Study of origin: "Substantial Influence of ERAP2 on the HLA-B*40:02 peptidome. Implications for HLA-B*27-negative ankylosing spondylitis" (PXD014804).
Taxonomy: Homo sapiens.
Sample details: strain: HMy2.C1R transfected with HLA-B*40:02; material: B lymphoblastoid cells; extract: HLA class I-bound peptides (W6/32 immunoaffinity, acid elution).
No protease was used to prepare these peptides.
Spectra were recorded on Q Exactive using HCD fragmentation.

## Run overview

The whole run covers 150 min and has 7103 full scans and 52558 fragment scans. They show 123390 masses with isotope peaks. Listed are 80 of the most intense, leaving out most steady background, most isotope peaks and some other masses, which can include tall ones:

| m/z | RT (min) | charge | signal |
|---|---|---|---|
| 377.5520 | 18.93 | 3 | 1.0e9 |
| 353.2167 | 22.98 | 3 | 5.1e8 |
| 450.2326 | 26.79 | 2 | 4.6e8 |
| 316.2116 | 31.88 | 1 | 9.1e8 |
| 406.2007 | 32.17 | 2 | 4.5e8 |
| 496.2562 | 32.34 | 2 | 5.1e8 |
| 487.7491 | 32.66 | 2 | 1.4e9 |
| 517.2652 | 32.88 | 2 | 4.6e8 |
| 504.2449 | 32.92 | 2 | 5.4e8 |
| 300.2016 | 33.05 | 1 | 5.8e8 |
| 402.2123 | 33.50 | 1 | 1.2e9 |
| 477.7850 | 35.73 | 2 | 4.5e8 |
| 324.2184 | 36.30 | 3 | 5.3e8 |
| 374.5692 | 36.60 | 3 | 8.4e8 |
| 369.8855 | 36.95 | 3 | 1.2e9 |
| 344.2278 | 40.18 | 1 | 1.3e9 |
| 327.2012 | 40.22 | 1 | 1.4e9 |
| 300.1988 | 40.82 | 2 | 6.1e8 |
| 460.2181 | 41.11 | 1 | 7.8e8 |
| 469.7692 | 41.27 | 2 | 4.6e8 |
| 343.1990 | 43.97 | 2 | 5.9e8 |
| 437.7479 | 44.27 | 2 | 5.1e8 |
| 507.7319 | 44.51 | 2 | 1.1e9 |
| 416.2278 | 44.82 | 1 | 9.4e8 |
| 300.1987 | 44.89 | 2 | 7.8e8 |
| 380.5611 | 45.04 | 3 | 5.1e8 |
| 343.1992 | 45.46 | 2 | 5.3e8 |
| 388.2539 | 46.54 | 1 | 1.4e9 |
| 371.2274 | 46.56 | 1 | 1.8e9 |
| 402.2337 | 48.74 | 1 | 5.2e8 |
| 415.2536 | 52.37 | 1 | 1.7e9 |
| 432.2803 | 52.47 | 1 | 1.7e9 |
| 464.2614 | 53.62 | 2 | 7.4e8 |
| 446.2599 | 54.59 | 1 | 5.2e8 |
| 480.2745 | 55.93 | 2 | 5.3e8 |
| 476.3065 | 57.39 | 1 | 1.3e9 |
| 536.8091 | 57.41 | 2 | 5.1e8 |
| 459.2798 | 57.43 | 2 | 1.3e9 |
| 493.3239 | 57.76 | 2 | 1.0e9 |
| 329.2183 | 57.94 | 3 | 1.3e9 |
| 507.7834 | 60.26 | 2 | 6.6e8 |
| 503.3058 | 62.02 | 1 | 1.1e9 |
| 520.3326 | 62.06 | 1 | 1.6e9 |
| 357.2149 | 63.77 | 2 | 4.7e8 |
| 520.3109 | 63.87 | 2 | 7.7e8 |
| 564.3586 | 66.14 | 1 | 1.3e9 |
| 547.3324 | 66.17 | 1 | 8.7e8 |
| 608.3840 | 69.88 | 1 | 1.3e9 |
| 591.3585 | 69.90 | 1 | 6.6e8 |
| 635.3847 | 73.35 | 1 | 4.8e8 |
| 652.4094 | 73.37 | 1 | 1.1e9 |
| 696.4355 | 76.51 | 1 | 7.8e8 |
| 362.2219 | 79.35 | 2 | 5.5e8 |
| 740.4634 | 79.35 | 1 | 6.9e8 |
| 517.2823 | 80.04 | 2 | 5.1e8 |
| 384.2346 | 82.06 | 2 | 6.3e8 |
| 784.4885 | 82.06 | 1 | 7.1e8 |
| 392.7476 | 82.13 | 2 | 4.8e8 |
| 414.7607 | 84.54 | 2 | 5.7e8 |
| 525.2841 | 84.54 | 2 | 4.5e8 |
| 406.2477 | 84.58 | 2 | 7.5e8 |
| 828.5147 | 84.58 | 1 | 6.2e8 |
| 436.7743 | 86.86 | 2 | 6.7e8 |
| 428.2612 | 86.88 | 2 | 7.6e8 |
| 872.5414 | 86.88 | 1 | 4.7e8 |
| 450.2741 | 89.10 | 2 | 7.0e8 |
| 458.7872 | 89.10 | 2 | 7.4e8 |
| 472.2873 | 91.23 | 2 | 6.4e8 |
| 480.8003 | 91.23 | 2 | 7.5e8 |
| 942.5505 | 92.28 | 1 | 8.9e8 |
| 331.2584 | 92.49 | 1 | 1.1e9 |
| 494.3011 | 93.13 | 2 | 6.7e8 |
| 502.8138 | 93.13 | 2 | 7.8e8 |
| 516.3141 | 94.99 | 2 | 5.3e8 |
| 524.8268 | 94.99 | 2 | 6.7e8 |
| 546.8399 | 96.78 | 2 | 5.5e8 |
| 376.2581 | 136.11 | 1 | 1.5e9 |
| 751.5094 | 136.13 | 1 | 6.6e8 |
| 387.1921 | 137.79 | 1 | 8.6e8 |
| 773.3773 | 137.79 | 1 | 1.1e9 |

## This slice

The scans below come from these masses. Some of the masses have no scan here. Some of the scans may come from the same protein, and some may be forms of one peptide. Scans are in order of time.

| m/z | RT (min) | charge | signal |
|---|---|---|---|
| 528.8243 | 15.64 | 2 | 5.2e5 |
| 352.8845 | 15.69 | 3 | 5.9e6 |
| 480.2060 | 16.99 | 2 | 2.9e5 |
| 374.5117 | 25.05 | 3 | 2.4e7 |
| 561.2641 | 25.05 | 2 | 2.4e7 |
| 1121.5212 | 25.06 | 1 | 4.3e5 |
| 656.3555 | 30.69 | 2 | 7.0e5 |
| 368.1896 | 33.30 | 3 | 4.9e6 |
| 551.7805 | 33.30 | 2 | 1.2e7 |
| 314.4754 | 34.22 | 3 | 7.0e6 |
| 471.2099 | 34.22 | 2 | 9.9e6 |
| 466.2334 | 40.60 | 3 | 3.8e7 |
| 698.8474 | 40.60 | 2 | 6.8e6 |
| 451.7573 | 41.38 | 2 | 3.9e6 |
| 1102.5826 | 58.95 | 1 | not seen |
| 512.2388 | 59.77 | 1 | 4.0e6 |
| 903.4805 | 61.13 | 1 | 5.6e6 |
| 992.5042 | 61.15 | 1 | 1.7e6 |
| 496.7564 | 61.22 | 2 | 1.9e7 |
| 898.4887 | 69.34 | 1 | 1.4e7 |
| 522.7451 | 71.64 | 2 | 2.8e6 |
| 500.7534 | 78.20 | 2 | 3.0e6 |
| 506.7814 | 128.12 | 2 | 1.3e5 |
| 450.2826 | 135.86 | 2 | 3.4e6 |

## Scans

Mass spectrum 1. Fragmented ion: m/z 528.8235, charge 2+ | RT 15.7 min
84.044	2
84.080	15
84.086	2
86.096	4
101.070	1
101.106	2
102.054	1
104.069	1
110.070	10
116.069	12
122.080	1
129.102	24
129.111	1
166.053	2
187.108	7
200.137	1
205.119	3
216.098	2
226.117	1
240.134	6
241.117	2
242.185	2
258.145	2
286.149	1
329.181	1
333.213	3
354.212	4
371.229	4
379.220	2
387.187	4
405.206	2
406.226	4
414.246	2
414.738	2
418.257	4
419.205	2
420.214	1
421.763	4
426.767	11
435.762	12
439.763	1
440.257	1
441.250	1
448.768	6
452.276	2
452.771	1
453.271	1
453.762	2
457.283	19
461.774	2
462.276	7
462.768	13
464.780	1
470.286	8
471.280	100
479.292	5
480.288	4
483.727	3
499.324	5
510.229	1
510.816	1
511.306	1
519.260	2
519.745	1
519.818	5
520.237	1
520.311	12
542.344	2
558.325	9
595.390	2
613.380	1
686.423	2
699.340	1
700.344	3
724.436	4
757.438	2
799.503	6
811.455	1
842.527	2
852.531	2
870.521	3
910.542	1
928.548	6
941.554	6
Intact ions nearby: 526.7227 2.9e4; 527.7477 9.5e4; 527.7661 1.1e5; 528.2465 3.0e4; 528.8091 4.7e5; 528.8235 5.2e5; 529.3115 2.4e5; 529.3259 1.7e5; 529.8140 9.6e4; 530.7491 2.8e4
First choice: KELKPQKSV
Reliability: confident, 99%
Other candidates: none close
Explained peaks: 84.044 [Imm-E-H2O]; 84.080 [Imm-K-NH3]; 86.096 [Imm-L/I]; 101.070 [Imm-Q]; 101.106 [a1]; 102.054 [Imm-E]; 187.108 [y2-H2O]; 205.119 [y2]; 240.134 [b2-H2O]; 241.117 [b2-NH3]; 258.145 [b2]; 333.213 [y3]; 354.212 [b6-NH3++]; 371.229 [b3]; 418.257 [b7-NH3++]; 426.767 [b7++]; 461.774 [b8-NH3++]; 464.780 [y8++]; 470.286 [b8++]; 499.324 [b4]; 519.818 [p-H2O++]; 520.311 [p-NH3++]; 558.325 [y5]; 686.423 [y6]; 724.436 [b6]; 799.503 [y7]; 852.531 [b7]; 910.542 [y8-H2O]; 928.548 [y8]

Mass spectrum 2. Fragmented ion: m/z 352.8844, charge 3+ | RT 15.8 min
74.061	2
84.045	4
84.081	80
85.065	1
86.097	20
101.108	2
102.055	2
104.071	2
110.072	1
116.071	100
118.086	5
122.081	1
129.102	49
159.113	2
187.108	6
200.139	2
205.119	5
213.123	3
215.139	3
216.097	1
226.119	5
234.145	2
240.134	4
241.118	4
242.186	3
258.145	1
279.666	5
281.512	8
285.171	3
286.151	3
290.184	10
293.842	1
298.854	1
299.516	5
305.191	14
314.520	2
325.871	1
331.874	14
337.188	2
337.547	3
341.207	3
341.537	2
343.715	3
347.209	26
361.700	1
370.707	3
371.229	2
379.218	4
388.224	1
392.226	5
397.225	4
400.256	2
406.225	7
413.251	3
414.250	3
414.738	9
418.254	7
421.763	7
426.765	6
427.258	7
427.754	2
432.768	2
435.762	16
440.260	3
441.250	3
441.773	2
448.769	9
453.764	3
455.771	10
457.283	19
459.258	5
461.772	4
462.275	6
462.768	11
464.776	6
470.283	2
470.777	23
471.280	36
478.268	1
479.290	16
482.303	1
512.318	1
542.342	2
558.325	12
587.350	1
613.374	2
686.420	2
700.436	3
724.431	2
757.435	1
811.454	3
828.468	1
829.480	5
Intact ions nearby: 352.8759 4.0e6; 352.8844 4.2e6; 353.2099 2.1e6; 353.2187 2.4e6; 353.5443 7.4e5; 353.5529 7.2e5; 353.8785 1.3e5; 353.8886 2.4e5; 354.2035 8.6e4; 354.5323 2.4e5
Same neutral mass as scan 1, in a different charge state and at about the same time. Recurring here: that scan's b3, b6, b7++, b8++, y2, y5, y6 and y8++.
First choice: KELKPQKSV
Reliability: confident, 99%
Other candidates: none close
Explained peaks: 84.045 [Imm-E-H2O]; 84.081 [Imm-K-NH3]; 86.097 [Imm-L/I]; 101.108 [a1]; 102.055 [Imm-E]; 118.086 [y1]; 187.108 [y2-H2O]; 205.119 [y2]; 240.134 [b2-H2O]; 241.118 [b2-NH3]; 258.145 [b2]; 279.666 [y5++]; 343.715 [y6++]; 347.209 [p-NH3+++]; 371.229 [b3]; 400.256 [y7++]; 418.254 [b7-NH3++]; 426.765 [b7++]; 455.771 [y8-H2O++]; 461.772 [b8-NH3++]; 464.776 [y8++]; 470.283 [b8++]; 558.325 [y5]; 686.420 [y6]; 724.431 [b6]

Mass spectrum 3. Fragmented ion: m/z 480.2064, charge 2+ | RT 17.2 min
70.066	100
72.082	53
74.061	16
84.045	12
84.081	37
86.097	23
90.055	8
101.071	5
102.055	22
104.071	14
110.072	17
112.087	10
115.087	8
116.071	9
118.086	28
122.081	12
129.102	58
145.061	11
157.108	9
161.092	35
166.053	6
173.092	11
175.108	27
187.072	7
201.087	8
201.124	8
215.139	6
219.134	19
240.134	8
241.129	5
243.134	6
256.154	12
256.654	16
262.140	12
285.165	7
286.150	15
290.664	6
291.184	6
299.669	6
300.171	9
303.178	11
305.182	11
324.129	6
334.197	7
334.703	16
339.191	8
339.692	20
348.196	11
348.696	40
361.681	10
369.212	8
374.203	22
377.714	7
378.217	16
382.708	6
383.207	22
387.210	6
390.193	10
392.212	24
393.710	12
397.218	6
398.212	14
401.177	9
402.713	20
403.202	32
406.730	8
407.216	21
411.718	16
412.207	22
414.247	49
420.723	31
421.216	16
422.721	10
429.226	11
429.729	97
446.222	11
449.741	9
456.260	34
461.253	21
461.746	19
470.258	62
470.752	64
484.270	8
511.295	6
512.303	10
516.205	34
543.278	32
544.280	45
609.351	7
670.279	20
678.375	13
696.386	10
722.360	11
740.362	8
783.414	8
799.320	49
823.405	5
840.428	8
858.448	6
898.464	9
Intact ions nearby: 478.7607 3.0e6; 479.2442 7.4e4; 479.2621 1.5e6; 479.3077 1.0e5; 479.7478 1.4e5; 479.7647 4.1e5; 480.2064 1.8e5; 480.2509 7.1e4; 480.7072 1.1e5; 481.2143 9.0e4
First choice: REDDPGEAA
Reliability: probable, 90%
Other candidates: none close
Explained peaks: 70.066 [Imm-P]; 84.045 [Imm-E-H2O]; 90.055 [y1]; 102.055 [Imm-E]; 112.087 [Imm-R-NH3]; 161.092 [y2]; 286.150 [b2]; 401.177 [b3]; 516.205 [b4]; 670.279 [b6]; 799.320 [b7]
Likely also present: REKPPSSGV [z=2] - 118.086 [y1]; 175.108 [y2]; 262.140 [y3]; 414.247 [b3]; 446.222 [y5]; 511.295 [b4]; 543.278 [y6]

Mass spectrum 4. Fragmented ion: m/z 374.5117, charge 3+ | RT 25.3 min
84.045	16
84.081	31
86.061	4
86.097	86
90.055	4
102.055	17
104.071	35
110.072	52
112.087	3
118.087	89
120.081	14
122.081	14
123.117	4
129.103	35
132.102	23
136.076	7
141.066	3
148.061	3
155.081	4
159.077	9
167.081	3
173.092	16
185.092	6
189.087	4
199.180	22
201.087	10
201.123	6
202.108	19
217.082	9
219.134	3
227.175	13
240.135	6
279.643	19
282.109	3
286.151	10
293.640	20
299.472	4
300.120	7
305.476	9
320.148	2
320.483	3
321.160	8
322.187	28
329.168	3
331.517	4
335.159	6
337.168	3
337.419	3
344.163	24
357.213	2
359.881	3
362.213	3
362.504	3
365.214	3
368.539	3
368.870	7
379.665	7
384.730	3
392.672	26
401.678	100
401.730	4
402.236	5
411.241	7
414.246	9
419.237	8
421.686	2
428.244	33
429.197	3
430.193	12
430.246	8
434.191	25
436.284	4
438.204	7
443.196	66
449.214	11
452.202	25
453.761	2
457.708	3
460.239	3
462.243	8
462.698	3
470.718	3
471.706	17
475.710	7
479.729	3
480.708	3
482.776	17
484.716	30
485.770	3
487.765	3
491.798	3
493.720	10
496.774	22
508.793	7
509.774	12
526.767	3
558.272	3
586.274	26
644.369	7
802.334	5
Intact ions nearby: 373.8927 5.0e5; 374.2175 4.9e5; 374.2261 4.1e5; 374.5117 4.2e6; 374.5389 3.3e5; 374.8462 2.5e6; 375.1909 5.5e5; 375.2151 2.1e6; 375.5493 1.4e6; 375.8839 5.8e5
First choice: REYHTDTTV
Reliability: confident, 99%
Other candidates: none close
Explained peaks: 84.045 [Imm-E-H2O]; 102.055 [Imm-E]; 110.072 [Imm-H]; 112.087 [Imm-R-NH3]; 118.087 [y1]; 136.076 [Imm-Y]; 201.123 [y2-H2O]; 219.134 [y2]; 286.151 [b2]; 293.640 [b4++]; 335.159 [b5-H2O++]; 344.163 [b5++]; 392.672 [b6-H2O++]; 401.678 [b6++]; 443.196 [b7-H2O++]; 449.214 [b3]; 452.202 [b7++]; 493.720 [b8-H2O++]; 586.274 [b4]

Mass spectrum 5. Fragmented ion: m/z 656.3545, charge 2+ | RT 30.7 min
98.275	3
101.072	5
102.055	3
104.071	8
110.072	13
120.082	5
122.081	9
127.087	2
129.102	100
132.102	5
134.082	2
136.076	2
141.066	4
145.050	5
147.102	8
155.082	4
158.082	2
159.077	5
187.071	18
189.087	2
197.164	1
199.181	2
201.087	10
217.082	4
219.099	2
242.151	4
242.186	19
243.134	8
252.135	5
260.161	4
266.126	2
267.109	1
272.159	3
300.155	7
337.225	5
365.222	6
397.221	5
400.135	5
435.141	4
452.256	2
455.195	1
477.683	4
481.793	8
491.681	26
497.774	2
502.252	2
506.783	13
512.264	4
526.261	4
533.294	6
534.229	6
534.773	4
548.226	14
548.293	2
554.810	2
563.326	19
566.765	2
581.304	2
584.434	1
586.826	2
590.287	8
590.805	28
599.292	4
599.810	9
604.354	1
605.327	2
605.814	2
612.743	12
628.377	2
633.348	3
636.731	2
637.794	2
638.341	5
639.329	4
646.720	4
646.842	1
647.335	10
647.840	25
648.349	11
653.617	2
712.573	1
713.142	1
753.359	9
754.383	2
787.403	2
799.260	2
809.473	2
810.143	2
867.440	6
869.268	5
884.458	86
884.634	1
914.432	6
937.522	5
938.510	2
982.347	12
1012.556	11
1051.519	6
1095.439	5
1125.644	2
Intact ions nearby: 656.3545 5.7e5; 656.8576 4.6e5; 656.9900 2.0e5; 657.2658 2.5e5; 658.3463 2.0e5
First choice: GELKPRQQQDL
Reliability: confident, 99%
Other candidates: none close
Explained peaks: 101.072 [Imm-Q]; 102.055 [Imm-E]; 132.102 [y1]; 159.077 [a2]; 187.071 [b2]; 272.159 [a3]; 300.155 [b3]; 497.774 [y8-H2O++]; 506.783 [y8++]; 533.294 [b9++]; 554.810 [y9-NH3++]; 563.326 [y9++]; 590.805 [b10++]; 638.341 [int. PRQQQ]; 647.840 [p-NH3++]; 753.359 [int. PRQQQD]; 787.403 [y6]; 809.473 [b7]; 867.440 [y7-NH3]; 884.458 [y7]; 937.522 [b8]; 1012.556 [y8]; 1125.644 [y9]

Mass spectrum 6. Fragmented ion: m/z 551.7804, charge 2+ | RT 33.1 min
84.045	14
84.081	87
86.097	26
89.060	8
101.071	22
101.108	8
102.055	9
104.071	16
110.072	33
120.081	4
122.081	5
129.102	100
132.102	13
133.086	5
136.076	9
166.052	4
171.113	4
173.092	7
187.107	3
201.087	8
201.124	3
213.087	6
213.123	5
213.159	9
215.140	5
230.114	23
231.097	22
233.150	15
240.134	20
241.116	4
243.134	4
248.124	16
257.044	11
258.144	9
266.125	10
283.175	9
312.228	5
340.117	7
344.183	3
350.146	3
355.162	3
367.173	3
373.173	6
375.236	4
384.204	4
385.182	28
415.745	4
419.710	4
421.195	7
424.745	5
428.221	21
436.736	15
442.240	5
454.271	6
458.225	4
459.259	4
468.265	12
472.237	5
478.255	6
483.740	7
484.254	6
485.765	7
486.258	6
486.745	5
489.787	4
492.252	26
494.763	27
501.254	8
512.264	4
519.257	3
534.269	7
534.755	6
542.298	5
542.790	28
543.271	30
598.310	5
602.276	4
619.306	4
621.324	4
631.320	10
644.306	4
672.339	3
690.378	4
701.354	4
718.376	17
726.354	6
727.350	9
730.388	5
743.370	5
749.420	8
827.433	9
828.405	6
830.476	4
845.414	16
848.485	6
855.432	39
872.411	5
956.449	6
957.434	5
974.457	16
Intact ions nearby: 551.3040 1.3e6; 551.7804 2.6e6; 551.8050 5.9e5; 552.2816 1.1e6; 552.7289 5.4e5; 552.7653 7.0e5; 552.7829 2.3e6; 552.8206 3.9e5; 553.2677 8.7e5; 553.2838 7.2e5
First choice: KEDVFVHQT
Reliability: confident, 99%
Other candidates: none close
Explained peaks: 84.045 [Imm-E-H2O]; 84.081 [Imm-K-NH3]; 101.071 [Imm-Q]; 101.108 [a1]; 102.055 [y1-H2O]; 110.072 [Imm-H]; 120.081 [Imm-F]; 230.114 [y2-H2O]; 231.097 [y2-NH3]; 240.134 [b2-H2O]; 241.116 [b2-NH3]; 248.124 [y2]; 258.144 [b2]; 355.162 [b3-H2O]; 367.173 [y3-H2O]; 373.173 [b3]; 384.204 [int. FVH]; 385.182 [y3]; 419.710 [b7-NH3++]; 428.221 [b7++]; 472.237 [b4]; 483.740 [b8-NH3++]; 484.254 [y4]; 492.252 [b8++]; 512.264 [int. FVHQ]; 543.271 [p-NH3++]; 602.276 [b5-NH3]; 619.306 [b5]; 631.320 [y5]; 690.378 [a6]; 701.354 [b6-NH3]; 718.376 [b6]; 730.388 [y6]; 845.414 [y7]; 855.432 [b7]; 956.449 [y8-H2O]; 957.434 [y8-NH3]; 974.457 [y8]

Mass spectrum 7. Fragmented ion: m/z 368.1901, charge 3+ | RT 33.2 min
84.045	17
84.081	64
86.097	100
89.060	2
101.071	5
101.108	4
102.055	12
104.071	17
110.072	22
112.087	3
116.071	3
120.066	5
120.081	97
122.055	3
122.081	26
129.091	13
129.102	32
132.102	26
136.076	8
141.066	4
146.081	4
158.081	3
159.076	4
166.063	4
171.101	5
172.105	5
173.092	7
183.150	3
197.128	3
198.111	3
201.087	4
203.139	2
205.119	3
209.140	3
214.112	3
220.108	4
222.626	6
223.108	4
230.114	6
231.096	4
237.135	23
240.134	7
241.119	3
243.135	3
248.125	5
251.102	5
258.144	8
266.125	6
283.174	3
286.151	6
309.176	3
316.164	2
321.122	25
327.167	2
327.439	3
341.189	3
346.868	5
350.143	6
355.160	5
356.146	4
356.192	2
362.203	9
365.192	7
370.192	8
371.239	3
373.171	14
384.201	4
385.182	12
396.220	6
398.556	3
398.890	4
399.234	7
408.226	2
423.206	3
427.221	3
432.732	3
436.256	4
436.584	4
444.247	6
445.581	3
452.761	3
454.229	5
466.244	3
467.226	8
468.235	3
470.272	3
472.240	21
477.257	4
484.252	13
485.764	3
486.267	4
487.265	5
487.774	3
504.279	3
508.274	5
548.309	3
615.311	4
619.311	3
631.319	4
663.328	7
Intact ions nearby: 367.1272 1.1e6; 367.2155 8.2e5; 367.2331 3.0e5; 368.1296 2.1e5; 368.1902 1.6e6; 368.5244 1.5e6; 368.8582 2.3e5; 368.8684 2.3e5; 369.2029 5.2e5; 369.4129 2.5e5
The same neutral mass as scan 6, in a different charge state and at about the same time. Shared peaks include scan 6's b2, b3, b4, b5, y2, y3, y4 and y5.
First choice: KEDVFVHQT
Reliability: confident, 99%
Other candidates: none close
Explained peaks: 84.045 [Imm-E-H2O]; 84.081 [Imm-K-NH3]; 101.071 [Imm-Q]; 101.108 [a1]; 102.055 [y1-H2O]; 110.072 [Imm-H]; 120.066 [y1]; 120.081 [Imm-F]; 230.114 [y2-H2O]; 231.096 [y2-NH3]; 240.134 [b2-H2O]; 241.119 [b2-NH3]; 248.125 [y2]; 258.144 [b2]; 316.164 [y5++]; 355.160 [b3-H2O]; 356.146 [b3-NH3]; 365.192 [int. VHQ]; 373.171 [b3]; 384.201 [int. FVH]; 385.182 [y3]; 423.206 [y7++]; 444.247 [a4]; 454.229 [b4-H2O]; 466.244 [y4-H2O]; 467.226 [y4-NH3]; 472.240 [b4]; 484.252 [y4]; 619.311 [b5]; 631.319 [y5]

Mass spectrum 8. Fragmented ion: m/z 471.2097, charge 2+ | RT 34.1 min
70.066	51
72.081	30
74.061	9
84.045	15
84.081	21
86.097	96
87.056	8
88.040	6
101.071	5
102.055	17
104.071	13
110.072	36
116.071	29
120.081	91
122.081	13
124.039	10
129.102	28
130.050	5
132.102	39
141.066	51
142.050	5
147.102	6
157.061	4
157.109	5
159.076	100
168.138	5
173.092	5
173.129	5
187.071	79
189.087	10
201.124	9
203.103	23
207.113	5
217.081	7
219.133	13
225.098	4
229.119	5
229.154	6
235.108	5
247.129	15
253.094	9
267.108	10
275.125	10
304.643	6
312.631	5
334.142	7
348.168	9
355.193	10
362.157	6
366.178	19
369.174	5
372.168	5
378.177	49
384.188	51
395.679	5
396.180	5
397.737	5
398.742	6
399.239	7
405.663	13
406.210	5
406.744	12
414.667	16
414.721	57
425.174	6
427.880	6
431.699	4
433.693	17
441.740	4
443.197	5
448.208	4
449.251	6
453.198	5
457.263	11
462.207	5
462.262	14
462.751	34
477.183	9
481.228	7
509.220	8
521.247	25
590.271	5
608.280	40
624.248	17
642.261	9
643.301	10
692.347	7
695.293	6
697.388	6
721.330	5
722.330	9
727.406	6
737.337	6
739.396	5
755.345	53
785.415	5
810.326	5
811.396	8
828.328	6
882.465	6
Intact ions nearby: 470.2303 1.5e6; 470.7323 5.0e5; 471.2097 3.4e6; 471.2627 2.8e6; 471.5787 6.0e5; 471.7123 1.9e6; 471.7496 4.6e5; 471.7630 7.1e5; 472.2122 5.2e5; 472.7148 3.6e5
First choice: GEFSHHDL
Reliability: confident, 99%
Other candidates: none close
Explained peaks: 84.045 [Imm-E-H2O]; 86.097 [Imm-L/I]; 88.040 [Imm-D]; 102.055 [Imm-E]; 110.072 [Imm-H]; 120.081 [Imm-F]; 132.102 [y1]; 159.076 [a2]; 187.071 [b2]; 207.113 [int. FS-CO]; 225.098 [int. SH]; 229.119 [y2-H2O]; 235.108 [int. FS]; 247.129 [y2]; 253.094 [int. HD]; 275.125 [int. HH]; 304.643 [y5++]; 334.142 [b3]; 362.157 [int. SHH]; 366.178 [y3-H2O]; 369.174 [y6-H2O++]; 372.168 [int. FSH]; 378.177 [y6++]; 384.188 [y3]; 405.663 [b7++]; 433.693 [y7-H2O++]; 462.207 [p-H2O++]; 477.183 [int. SHHD]; 521.247 [y4]; 590.271 [y5-H2O]; 608.280 [y5]; 695.293 [b6]; 737.337 [y6-H2O]; 755.345 [y6]

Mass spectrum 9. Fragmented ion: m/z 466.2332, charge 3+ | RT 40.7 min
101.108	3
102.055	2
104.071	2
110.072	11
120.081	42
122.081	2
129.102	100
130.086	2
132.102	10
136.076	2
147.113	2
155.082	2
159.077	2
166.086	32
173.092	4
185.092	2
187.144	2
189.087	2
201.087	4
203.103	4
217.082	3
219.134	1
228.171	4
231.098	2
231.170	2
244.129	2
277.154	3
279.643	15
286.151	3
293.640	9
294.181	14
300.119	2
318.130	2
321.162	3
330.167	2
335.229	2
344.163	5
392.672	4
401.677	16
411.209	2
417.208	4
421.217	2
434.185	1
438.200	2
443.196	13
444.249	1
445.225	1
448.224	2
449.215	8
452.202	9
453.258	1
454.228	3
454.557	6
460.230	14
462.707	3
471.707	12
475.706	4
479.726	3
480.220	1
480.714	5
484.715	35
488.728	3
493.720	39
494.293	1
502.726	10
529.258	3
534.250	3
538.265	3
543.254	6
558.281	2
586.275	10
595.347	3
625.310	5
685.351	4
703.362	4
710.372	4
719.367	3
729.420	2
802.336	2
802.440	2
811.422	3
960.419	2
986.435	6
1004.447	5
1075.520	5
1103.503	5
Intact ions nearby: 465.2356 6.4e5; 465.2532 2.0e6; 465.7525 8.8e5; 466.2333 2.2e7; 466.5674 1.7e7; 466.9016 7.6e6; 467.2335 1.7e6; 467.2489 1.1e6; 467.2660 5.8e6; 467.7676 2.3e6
Compared with scan 4, this peptide measures about 275.16 Da heavier. Shared peaks include that scan's b2, b3, b4, b4++, b5++, b6++ and b7++. Moved by the same mass: scan 4's y2 to 494.293 (y4 here).
First choice: REYHTDTTVKF
Reliability: confident, 99%
Other candidates: none close
Explained peaks: 101.108 [Imm-K]; 102.055 [Imm-E]; 110.072 [Imm-H]; 120.081 [Imm-F]; 136.076 [Imm-Y]; 166.086 [y1]; 185.092 [int. TT-H2O]; 189.087 [int. TD-CO]; 203.103 [int. TT]; 217.082 [int. TD]; 228.171 [int. VK]; 277.154 [y2-NH3]; 286.151 [b2]; 293.640 [b4++]; 294.181 [y2]; 300.119 [int. TDT-H2O]; 318.130 [int. TDT]; 344.163 [b5++]; 392.672 [b6-H2O++]; 401.677 [b6++]; 421.217 [a3]; 443.196 [b7-H2O++]; 449.215 [b3]; 452.202 [b7++]; 460.230 [p-H2O+++]; 493.720 [b8-H2O++]; 494.293 [y4]; 502.726 [b8++]; 543.254 [b9-H2O++]; 558.281 [a4]; 586.275 [b4]; 595.347 [y5]; 710.372 [y6]; 811.422 [y7]; 986.435 [b8-H2O]; 1004.447 [b8]; 1075.520 [a9]; 1103.503 [b9]

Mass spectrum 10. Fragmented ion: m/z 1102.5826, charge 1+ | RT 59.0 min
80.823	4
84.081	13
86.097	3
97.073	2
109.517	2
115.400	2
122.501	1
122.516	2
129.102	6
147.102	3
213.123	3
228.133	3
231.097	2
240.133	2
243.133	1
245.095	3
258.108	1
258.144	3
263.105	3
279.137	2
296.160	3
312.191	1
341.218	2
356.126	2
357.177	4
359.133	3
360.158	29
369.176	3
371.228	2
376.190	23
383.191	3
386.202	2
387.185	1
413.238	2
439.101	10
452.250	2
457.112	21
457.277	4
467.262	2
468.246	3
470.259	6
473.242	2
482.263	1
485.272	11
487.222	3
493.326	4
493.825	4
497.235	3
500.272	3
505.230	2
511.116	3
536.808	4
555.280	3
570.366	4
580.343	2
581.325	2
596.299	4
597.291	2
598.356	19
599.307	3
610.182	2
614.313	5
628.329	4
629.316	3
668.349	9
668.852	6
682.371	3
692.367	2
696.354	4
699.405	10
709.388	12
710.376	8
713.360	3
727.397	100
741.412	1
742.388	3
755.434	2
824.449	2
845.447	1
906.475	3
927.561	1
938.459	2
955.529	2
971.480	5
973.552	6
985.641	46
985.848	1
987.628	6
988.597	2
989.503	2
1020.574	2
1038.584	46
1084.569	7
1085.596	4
First choice: KEQVLEPM[Oxidation]L
Reliability: confident, 99%
Other candidates: none close
Explained peaks: 84.081 [Imm-K-NH3]; 86.097 [Imm-L/I]; 258.144 [b2]; 279.137 [y2]; 312.191 [y3-CH4SO]; 341.218 [int. QVL]; 357.177 [int. EQV]; 376.190 [y3]; 386.202 [b3]; 457.277 [a4]; 467.262 [b4-H2O]; 468.246 [b4-NH3]; 470.259 [int. EQVL]; 485.272 [b4]; 487.222 [y4-H2O]; 505.230 [y4]; 580.343 [b5-H2O]; 581.325 [b5-NH3]; 598.356 [b5]; 699.405 [a6]; 709.388 [b6-H2O]; 710.376 [b6-NH3]; 727.397 [b6]; 824.449 [b7]; 845.447 [y7]; 971.480 [b8]; 1038.584 [p-CH4SO]; 1084.569 [p-H2O]

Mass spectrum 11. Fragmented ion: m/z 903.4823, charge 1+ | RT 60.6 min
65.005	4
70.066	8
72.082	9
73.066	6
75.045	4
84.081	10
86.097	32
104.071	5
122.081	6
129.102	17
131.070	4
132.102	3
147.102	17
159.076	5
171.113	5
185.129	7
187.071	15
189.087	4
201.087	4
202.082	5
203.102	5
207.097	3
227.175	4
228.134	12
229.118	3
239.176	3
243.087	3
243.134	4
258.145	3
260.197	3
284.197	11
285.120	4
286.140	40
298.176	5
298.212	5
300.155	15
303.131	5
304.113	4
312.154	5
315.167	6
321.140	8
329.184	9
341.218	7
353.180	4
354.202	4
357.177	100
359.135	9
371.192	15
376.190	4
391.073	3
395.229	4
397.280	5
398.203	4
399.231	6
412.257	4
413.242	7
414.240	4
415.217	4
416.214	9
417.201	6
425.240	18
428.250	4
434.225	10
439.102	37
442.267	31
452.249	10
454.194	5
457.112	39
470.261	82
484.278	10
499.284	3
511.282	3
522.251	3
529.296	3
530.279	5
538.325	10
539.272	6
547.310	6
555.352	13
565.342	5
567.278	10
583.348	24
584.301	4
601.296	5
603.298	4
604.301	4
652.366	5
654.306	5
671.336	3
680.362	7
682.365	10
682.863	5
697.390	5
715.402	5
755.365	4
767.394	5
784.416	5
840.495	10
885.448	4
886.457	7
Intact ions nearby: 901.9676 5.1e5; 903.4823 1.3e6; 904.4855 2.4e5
First choice: GEVAILNST
Reliability: confident, 99%
Other candidates: none close
Explained peaks: 72.082 [Imm-V]; 86.097 [Imm-L/I]; 159.076 [a2]; 171.113 [int. VA]; 185.129 [int. AI]; 187.071 [b2]; 189.087 [y2-H2O]; 202.082 [int. NS]; 207.097 [y2]; 227.175 [int. IL]; 228.134 [int. LN]; 229.118 [int. EV]; 258.145 [a3]; 284.197 [int. VAI]; 286.140 [b3]; 298.212 [int. AIL]; 300.155 [int. EVA]; 303.131 [y3-H2O]; 315.167 [int. LNS]; 321.140 [y3]; 329.184 [a4]; 341.218 [int. ILN]; 357.177 [b4]; 397.280 [int. VAIL]; 412.257 [int. AILN]; 413.242 [int. EVAI]; 416.214 [y4-H2O]; 417.201 [y4-NH3]; 428.250 [int. ILNS]; 434.225 [y4]; 442.267 [a5]; 452.249 [b5-H2O]; 470.261 [b5]; 529.296 [y5-H2O]; 530.279 [y5-NH3]; 547.310 [y5]; 555.352 [a6]; 583.348 [b6]; 680.362 [b7-NH3]; 697.390 [b7]; 767.394 [b8-NH3]; 784.416 [b8]; 886.457 [p-NH3]

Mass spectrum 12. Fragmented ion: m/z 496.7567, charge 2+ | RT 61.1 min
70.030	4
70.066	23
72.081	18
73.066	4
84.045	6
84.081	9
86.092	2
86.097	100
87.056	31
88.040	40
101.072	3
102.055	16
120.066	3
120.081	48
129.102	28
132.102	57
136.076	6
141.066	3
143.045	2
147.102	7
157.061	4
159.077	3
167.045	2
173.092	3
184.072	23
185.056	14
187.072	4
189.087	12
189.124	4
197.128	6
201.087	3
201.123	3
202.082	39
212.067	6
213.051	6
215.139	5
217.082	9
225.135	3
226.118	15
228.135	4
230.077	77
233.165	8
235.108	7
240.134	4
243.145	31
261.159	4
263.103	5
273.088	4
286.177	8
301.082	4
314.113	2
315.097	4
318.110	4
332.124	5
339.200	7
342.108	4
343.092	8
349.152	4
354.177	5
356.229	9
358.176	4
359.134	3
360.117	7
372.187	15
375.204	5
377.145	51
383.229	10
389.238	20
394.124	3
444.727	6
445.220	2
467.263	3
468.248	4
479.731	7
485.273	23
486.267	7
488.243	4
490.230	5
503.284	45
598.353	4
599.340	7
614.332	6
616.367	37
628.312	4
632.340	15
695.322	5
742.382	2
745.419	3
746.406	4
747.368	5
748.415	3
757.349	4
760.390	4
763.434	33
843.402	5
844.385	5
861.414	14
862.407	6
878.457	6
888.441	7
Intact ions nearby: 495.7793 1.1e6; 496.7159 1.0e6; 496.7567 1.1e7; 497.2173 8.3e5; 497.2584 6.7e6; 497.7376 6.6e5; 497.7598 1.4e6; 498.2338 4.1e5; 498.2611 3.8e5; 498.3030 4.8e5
First choice: NDFINKEL
Reliability: confident, 99%
Other candidates: none close
Explained peaks: 84.045 [Imm-E-H2O]; 84.081 [Imm-K-NH3]; 86.097 [Imm-L/I]; 87.056 [a1]; 88.040 [Imm-D]; 102.055 [Imm-E]; 120.081 [Imm-F]; 132.102 [y1]; 202.082 [a2]; 212.067 [b2-H2O]; 213.051 [b2-NH3]; 228.135 [int. IN]; 230.077 [b2]; 233.165 [int. FI-CO]; 235.108 [int. DF-CO]; 243.145 [int. NK]; 261.159 [int. FI]; 263.103 [int. DF]; 349.152 [a3]; 354.177 [int. NKE-H2O]; 356.229 [int. INK]; 358.176 [b6-NH3++]; 359.134 [b3-H2O]; 360.117 [b3-NH3]; 372.187 [int. NKE]; 375.204 [int. FIN]; 377.145 [b3]; 389.238 [y3]; 485.273 [y4-H2O]; 488.243 [p-NH3++]; 490.230 [b4]; 503.284 [y4]; 598.353 [y5-H2O]; 599.340 [y5-NH3]; 616.367 [y5]; 745.419 [y6-H2O]; 746.406 [y6-NH3]; 763.434 [y6]; 843.402 [b7-H2O]; 844.385 [b7-NH3]; 861.414 [b7]; 878.457 [y7]

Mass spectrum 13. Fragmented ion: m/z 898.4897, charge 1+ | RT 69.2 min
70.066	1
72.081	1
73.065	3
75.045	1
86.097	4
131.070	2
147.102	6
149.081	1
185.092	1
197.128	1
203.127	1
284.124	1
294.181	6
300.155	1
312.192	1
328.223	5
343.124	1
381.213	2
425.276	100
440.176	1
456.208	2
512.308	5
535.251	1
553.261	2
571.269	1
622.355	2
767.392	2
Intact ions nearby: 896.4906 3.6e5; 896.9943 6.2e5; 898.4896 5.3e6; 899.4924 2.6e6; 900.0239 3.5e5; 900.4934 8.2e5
First choice: ADISSPPVL
Reliability: possible, 60%
Other candidates: ELGSSPPVL (possible, 40%)
Explained peaks (first sequence): 70.066 [Imm-P]; 72.081 [Imm-V]; 86.097 [Imm-L/I]; 185.092 [int. SP]; 197.128 [int. PV]; 294.181 [int. PPV]; 300.155 [b3]; 328.223 [y3]; 381.213 [int. SPPV]; 425.276 [y4]; 456.208 [b5-H2O]; 512.308 [y5]; 553.261 [b6-H2O]; 571.269 [b6]; 767.392 [b8]

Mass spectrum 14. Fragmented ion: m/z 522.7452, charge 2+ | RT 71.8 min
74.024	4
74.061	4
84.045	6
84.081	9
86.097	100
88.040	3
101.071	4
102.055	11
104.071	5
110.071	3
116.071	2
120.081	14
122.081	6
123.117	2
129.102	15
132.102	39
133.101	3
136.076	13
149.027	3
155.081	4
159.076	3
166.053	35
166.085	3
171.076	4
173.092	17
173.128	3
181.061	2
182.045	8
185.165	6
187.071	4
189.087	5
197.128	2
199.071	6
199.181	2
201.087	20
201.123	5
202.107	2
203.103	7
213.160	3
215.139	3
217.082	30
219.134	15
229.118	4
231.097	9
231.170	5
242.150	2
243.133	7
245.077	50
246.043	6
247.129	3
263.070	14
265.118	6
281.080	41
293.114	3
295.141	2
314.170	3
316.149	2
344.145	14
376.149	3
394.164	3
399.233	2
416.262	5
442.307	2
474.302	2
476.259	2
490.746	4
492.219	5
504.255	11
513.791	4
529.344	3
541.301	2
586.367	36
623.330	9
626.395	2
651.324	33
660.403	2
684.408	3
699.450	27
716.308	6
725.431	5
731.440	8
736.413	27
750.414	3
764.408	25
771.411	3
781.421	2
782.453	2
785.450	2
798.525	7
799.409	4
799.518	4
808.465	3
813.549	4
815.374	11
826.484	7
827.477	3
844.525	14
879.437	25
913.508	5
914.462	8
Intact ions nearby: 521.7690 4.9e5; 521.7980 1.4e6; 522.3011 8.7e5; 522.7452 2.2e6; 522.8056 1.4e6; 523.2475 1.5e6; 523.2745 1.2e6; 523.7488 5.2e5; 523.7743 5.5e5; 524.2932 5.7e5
First choice: REFAFIDM[Oxidation]
Reliability: confident, 99%
Other candidates: none close
Explained peaks: 84.045 [Imm-E-H2O]; 86.097 [Imm-L/I]; 88.040 [Imm-D]; 102.055 [Imm-E]; 120.081 [Imm-F]; 166.053 [y1]; 217.082 [y2-CH4SO]; 263.070 [y2-H2O]; 281.080 [y2]; 394.164 [y3]; 476.259 [a4]; 490.746 [p-CH4SO++]; 504.255 [b4]; 623.330 [a5]; 651.324 [b5]; 736.413 [a6]; 764.408 [b6]; 879.437 [b7]

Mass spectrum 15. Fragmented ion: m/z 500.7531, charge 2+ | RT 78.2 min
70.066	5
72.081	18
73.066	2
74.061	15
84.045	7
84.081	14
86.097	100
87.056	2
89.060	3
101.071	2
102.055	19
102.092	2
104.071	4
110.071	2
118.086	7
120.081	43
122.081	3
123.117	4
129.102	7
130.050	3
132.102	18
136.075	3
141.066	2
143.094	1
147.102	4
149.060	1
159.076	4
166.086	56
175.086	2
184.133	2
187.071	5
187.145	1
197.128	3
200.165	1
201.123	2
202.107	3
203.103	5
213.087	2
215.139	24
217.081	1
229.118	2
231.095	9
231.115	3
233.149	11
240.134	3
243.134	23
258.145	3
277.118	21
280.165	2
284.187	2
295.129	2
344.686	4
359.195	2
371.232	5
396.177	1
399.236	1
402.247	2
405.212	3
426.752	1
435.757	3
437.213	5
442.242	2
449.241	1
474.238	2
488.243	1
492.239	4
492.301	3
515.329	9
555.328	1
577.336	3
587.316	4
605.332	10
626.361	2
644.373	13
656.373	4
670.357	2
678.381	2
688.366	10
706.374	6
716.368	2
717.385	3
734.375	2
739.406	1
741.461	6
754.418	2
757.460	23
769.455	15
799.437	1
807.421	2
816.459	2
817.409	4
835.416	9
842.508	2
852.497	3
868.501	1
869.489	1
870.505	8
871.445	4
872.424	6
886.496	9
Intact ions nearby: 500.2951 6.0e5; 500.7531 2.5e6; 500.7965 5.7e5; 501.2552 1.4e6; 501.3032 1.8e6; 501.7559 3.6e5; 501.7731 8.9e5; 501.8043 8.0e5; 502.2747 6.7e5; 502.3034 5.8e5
First choice: KEFSITEF
Reliability: confident, 99%
Other candidates: none close
Explained peaks: 74.061 [Imm-T]; 84.045 [Imm-E-H2O]; 84.081 [Imm-K-NH3]; 86.097 [Imm-L/I]; 102.055 [Imm-E]; 120.081 [Imm-F]; 166.086 [y1]; 187.145 [int. IT-CO]; 197.128 [int. IT-H2O]; 201.123 [int. SI]; 215.139 [int. IT]; 240.134 [b2-H2O]; 258.145 [b2]; 277.118 [y2-H2O]; 295.129 [y2]; 344.686 [b6-H2O++]; 396.177 [y3]; 405.212 [b3]; 449.241 [int. FSIT]; 474.238 [b4-H2O]; 492.239 [b4]; 577.336 [a5]; 587.316 [b5-H2O]; 605.332 [b5]; 678.381 [a6]; 688.366 [b6-H2O]; 706.374 [b6]; 807.421 [a7]; 817.409 [b7-H2O]; 835.416 [b7]

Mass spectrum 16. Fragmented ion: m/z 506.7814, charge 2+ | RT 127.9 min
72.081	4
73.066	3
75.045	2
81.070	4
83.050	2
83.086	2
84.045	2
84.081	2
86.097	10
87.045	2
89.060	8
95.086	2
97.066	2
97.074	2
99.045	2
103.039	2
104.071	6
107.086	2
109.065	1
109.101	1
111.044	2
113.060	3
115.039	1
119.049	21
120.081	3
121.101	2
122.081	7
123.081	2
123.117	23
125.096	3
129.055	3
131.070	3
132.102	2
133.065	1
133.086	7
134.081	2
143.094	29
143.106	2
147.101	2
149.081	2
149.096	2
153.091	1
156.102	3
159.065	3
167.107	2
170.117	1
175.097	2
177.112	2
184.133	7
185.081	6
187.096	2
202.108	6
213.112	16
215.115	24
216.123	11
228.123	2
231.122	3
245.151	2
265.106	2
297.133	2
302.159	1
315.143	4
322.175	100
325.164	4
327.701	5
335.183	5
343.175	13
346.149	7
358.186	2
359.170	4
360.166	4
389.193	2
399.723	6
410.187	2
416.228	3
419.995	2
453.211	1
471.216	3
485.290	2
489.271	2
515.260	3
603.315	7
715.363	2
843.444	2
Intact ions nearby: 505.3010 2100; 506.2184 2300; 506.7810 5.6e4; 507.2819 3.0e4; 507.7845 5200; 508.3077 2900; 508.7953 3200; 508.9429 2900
First choice: not identified

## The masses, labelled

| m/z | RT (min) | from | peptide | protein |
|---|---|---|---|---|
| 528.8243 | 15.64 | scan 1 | KELKPQKSV | TOP2A |
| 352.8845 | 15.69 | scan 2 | KELKPQKSV | TOP2A |
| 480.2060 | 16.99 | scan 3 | REDDPGEAA | NUP107 |
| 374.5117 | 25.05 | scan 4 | REYHTDTTV | TOP2A |
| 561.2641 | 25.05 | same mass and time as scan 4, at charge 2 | REYHTDTTV | TOP2A |
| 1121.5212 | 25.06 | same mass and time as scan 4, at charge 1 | REYHTDTTV | TOP2A |
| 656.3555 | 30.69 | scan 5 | GELKPRQQQDL | GSDME |
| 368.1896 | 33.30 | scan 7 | KEDVFVHQT | YBX1 (or a close relative) |
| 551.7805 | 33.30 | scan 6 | KEDVFVHQT | YBX1 (or a close relative) |
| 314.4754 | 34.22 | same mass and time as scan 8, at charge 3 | GEFSHHDL | NUP107 |
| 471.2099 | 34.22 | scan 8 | GEFSHHDL | NUP107 |
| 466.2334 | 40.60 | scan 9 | REYHTDTTVKF | TOP2A |
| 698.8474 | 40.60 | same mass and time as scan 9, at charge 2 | REYHTDTTVKF | TOP2A |
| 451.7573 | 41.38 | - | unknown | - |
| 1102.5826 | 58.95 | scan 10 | KEQVLEPM[Oxidation]L | TOP2A (or a close relative) |
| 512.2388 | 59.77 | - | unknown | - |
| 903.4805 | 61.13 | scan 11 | GEVAILNST | TOP2A |
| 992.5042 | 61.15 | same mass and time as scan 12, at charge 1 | NDFINKEL | TOP2A (or a close relative) |
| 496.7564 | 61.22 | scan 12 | NDFINKEL | TOP2A (or a close relative) |
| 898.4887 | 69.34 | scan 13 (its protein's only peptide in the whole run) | ADISSPPVL (uncertain) | INTS14, if the peptide is right (rests on one peptide) |
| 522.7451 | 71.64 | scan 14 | REFAFIDM[Oxidation] | GSDME |
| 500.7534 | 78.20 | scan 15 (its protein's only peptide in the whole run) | KEFSITEF | MAIP1 (rests on one peptide) |
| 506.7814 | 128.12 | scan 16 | unknown | - |
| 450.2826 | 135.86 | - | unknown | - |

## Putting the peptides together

- Scans 1, 2, 4, 9, 10, 11 and 12: 6 peptides of DNA topoisomerase 2-alpha (TOP2A, P11388). These scans cover residues 696-703, 911-919, 936-944, 958-968 and 1367-1375 of its 1531 residues. 2 of the peptides could also come from a close relative.
- Scans 3 and 8: 2 peptides of Nuclear pore complex protein Nup107 (NUP107, P57740). These scans cover residues 142-150 and 649-656 of its 925 residues.
- Scans 5 and 14: 2 peptides of Gasdermin-E (GSDME, O60443). These scans cover residues 261-268 and 346-356 of its 496 residues.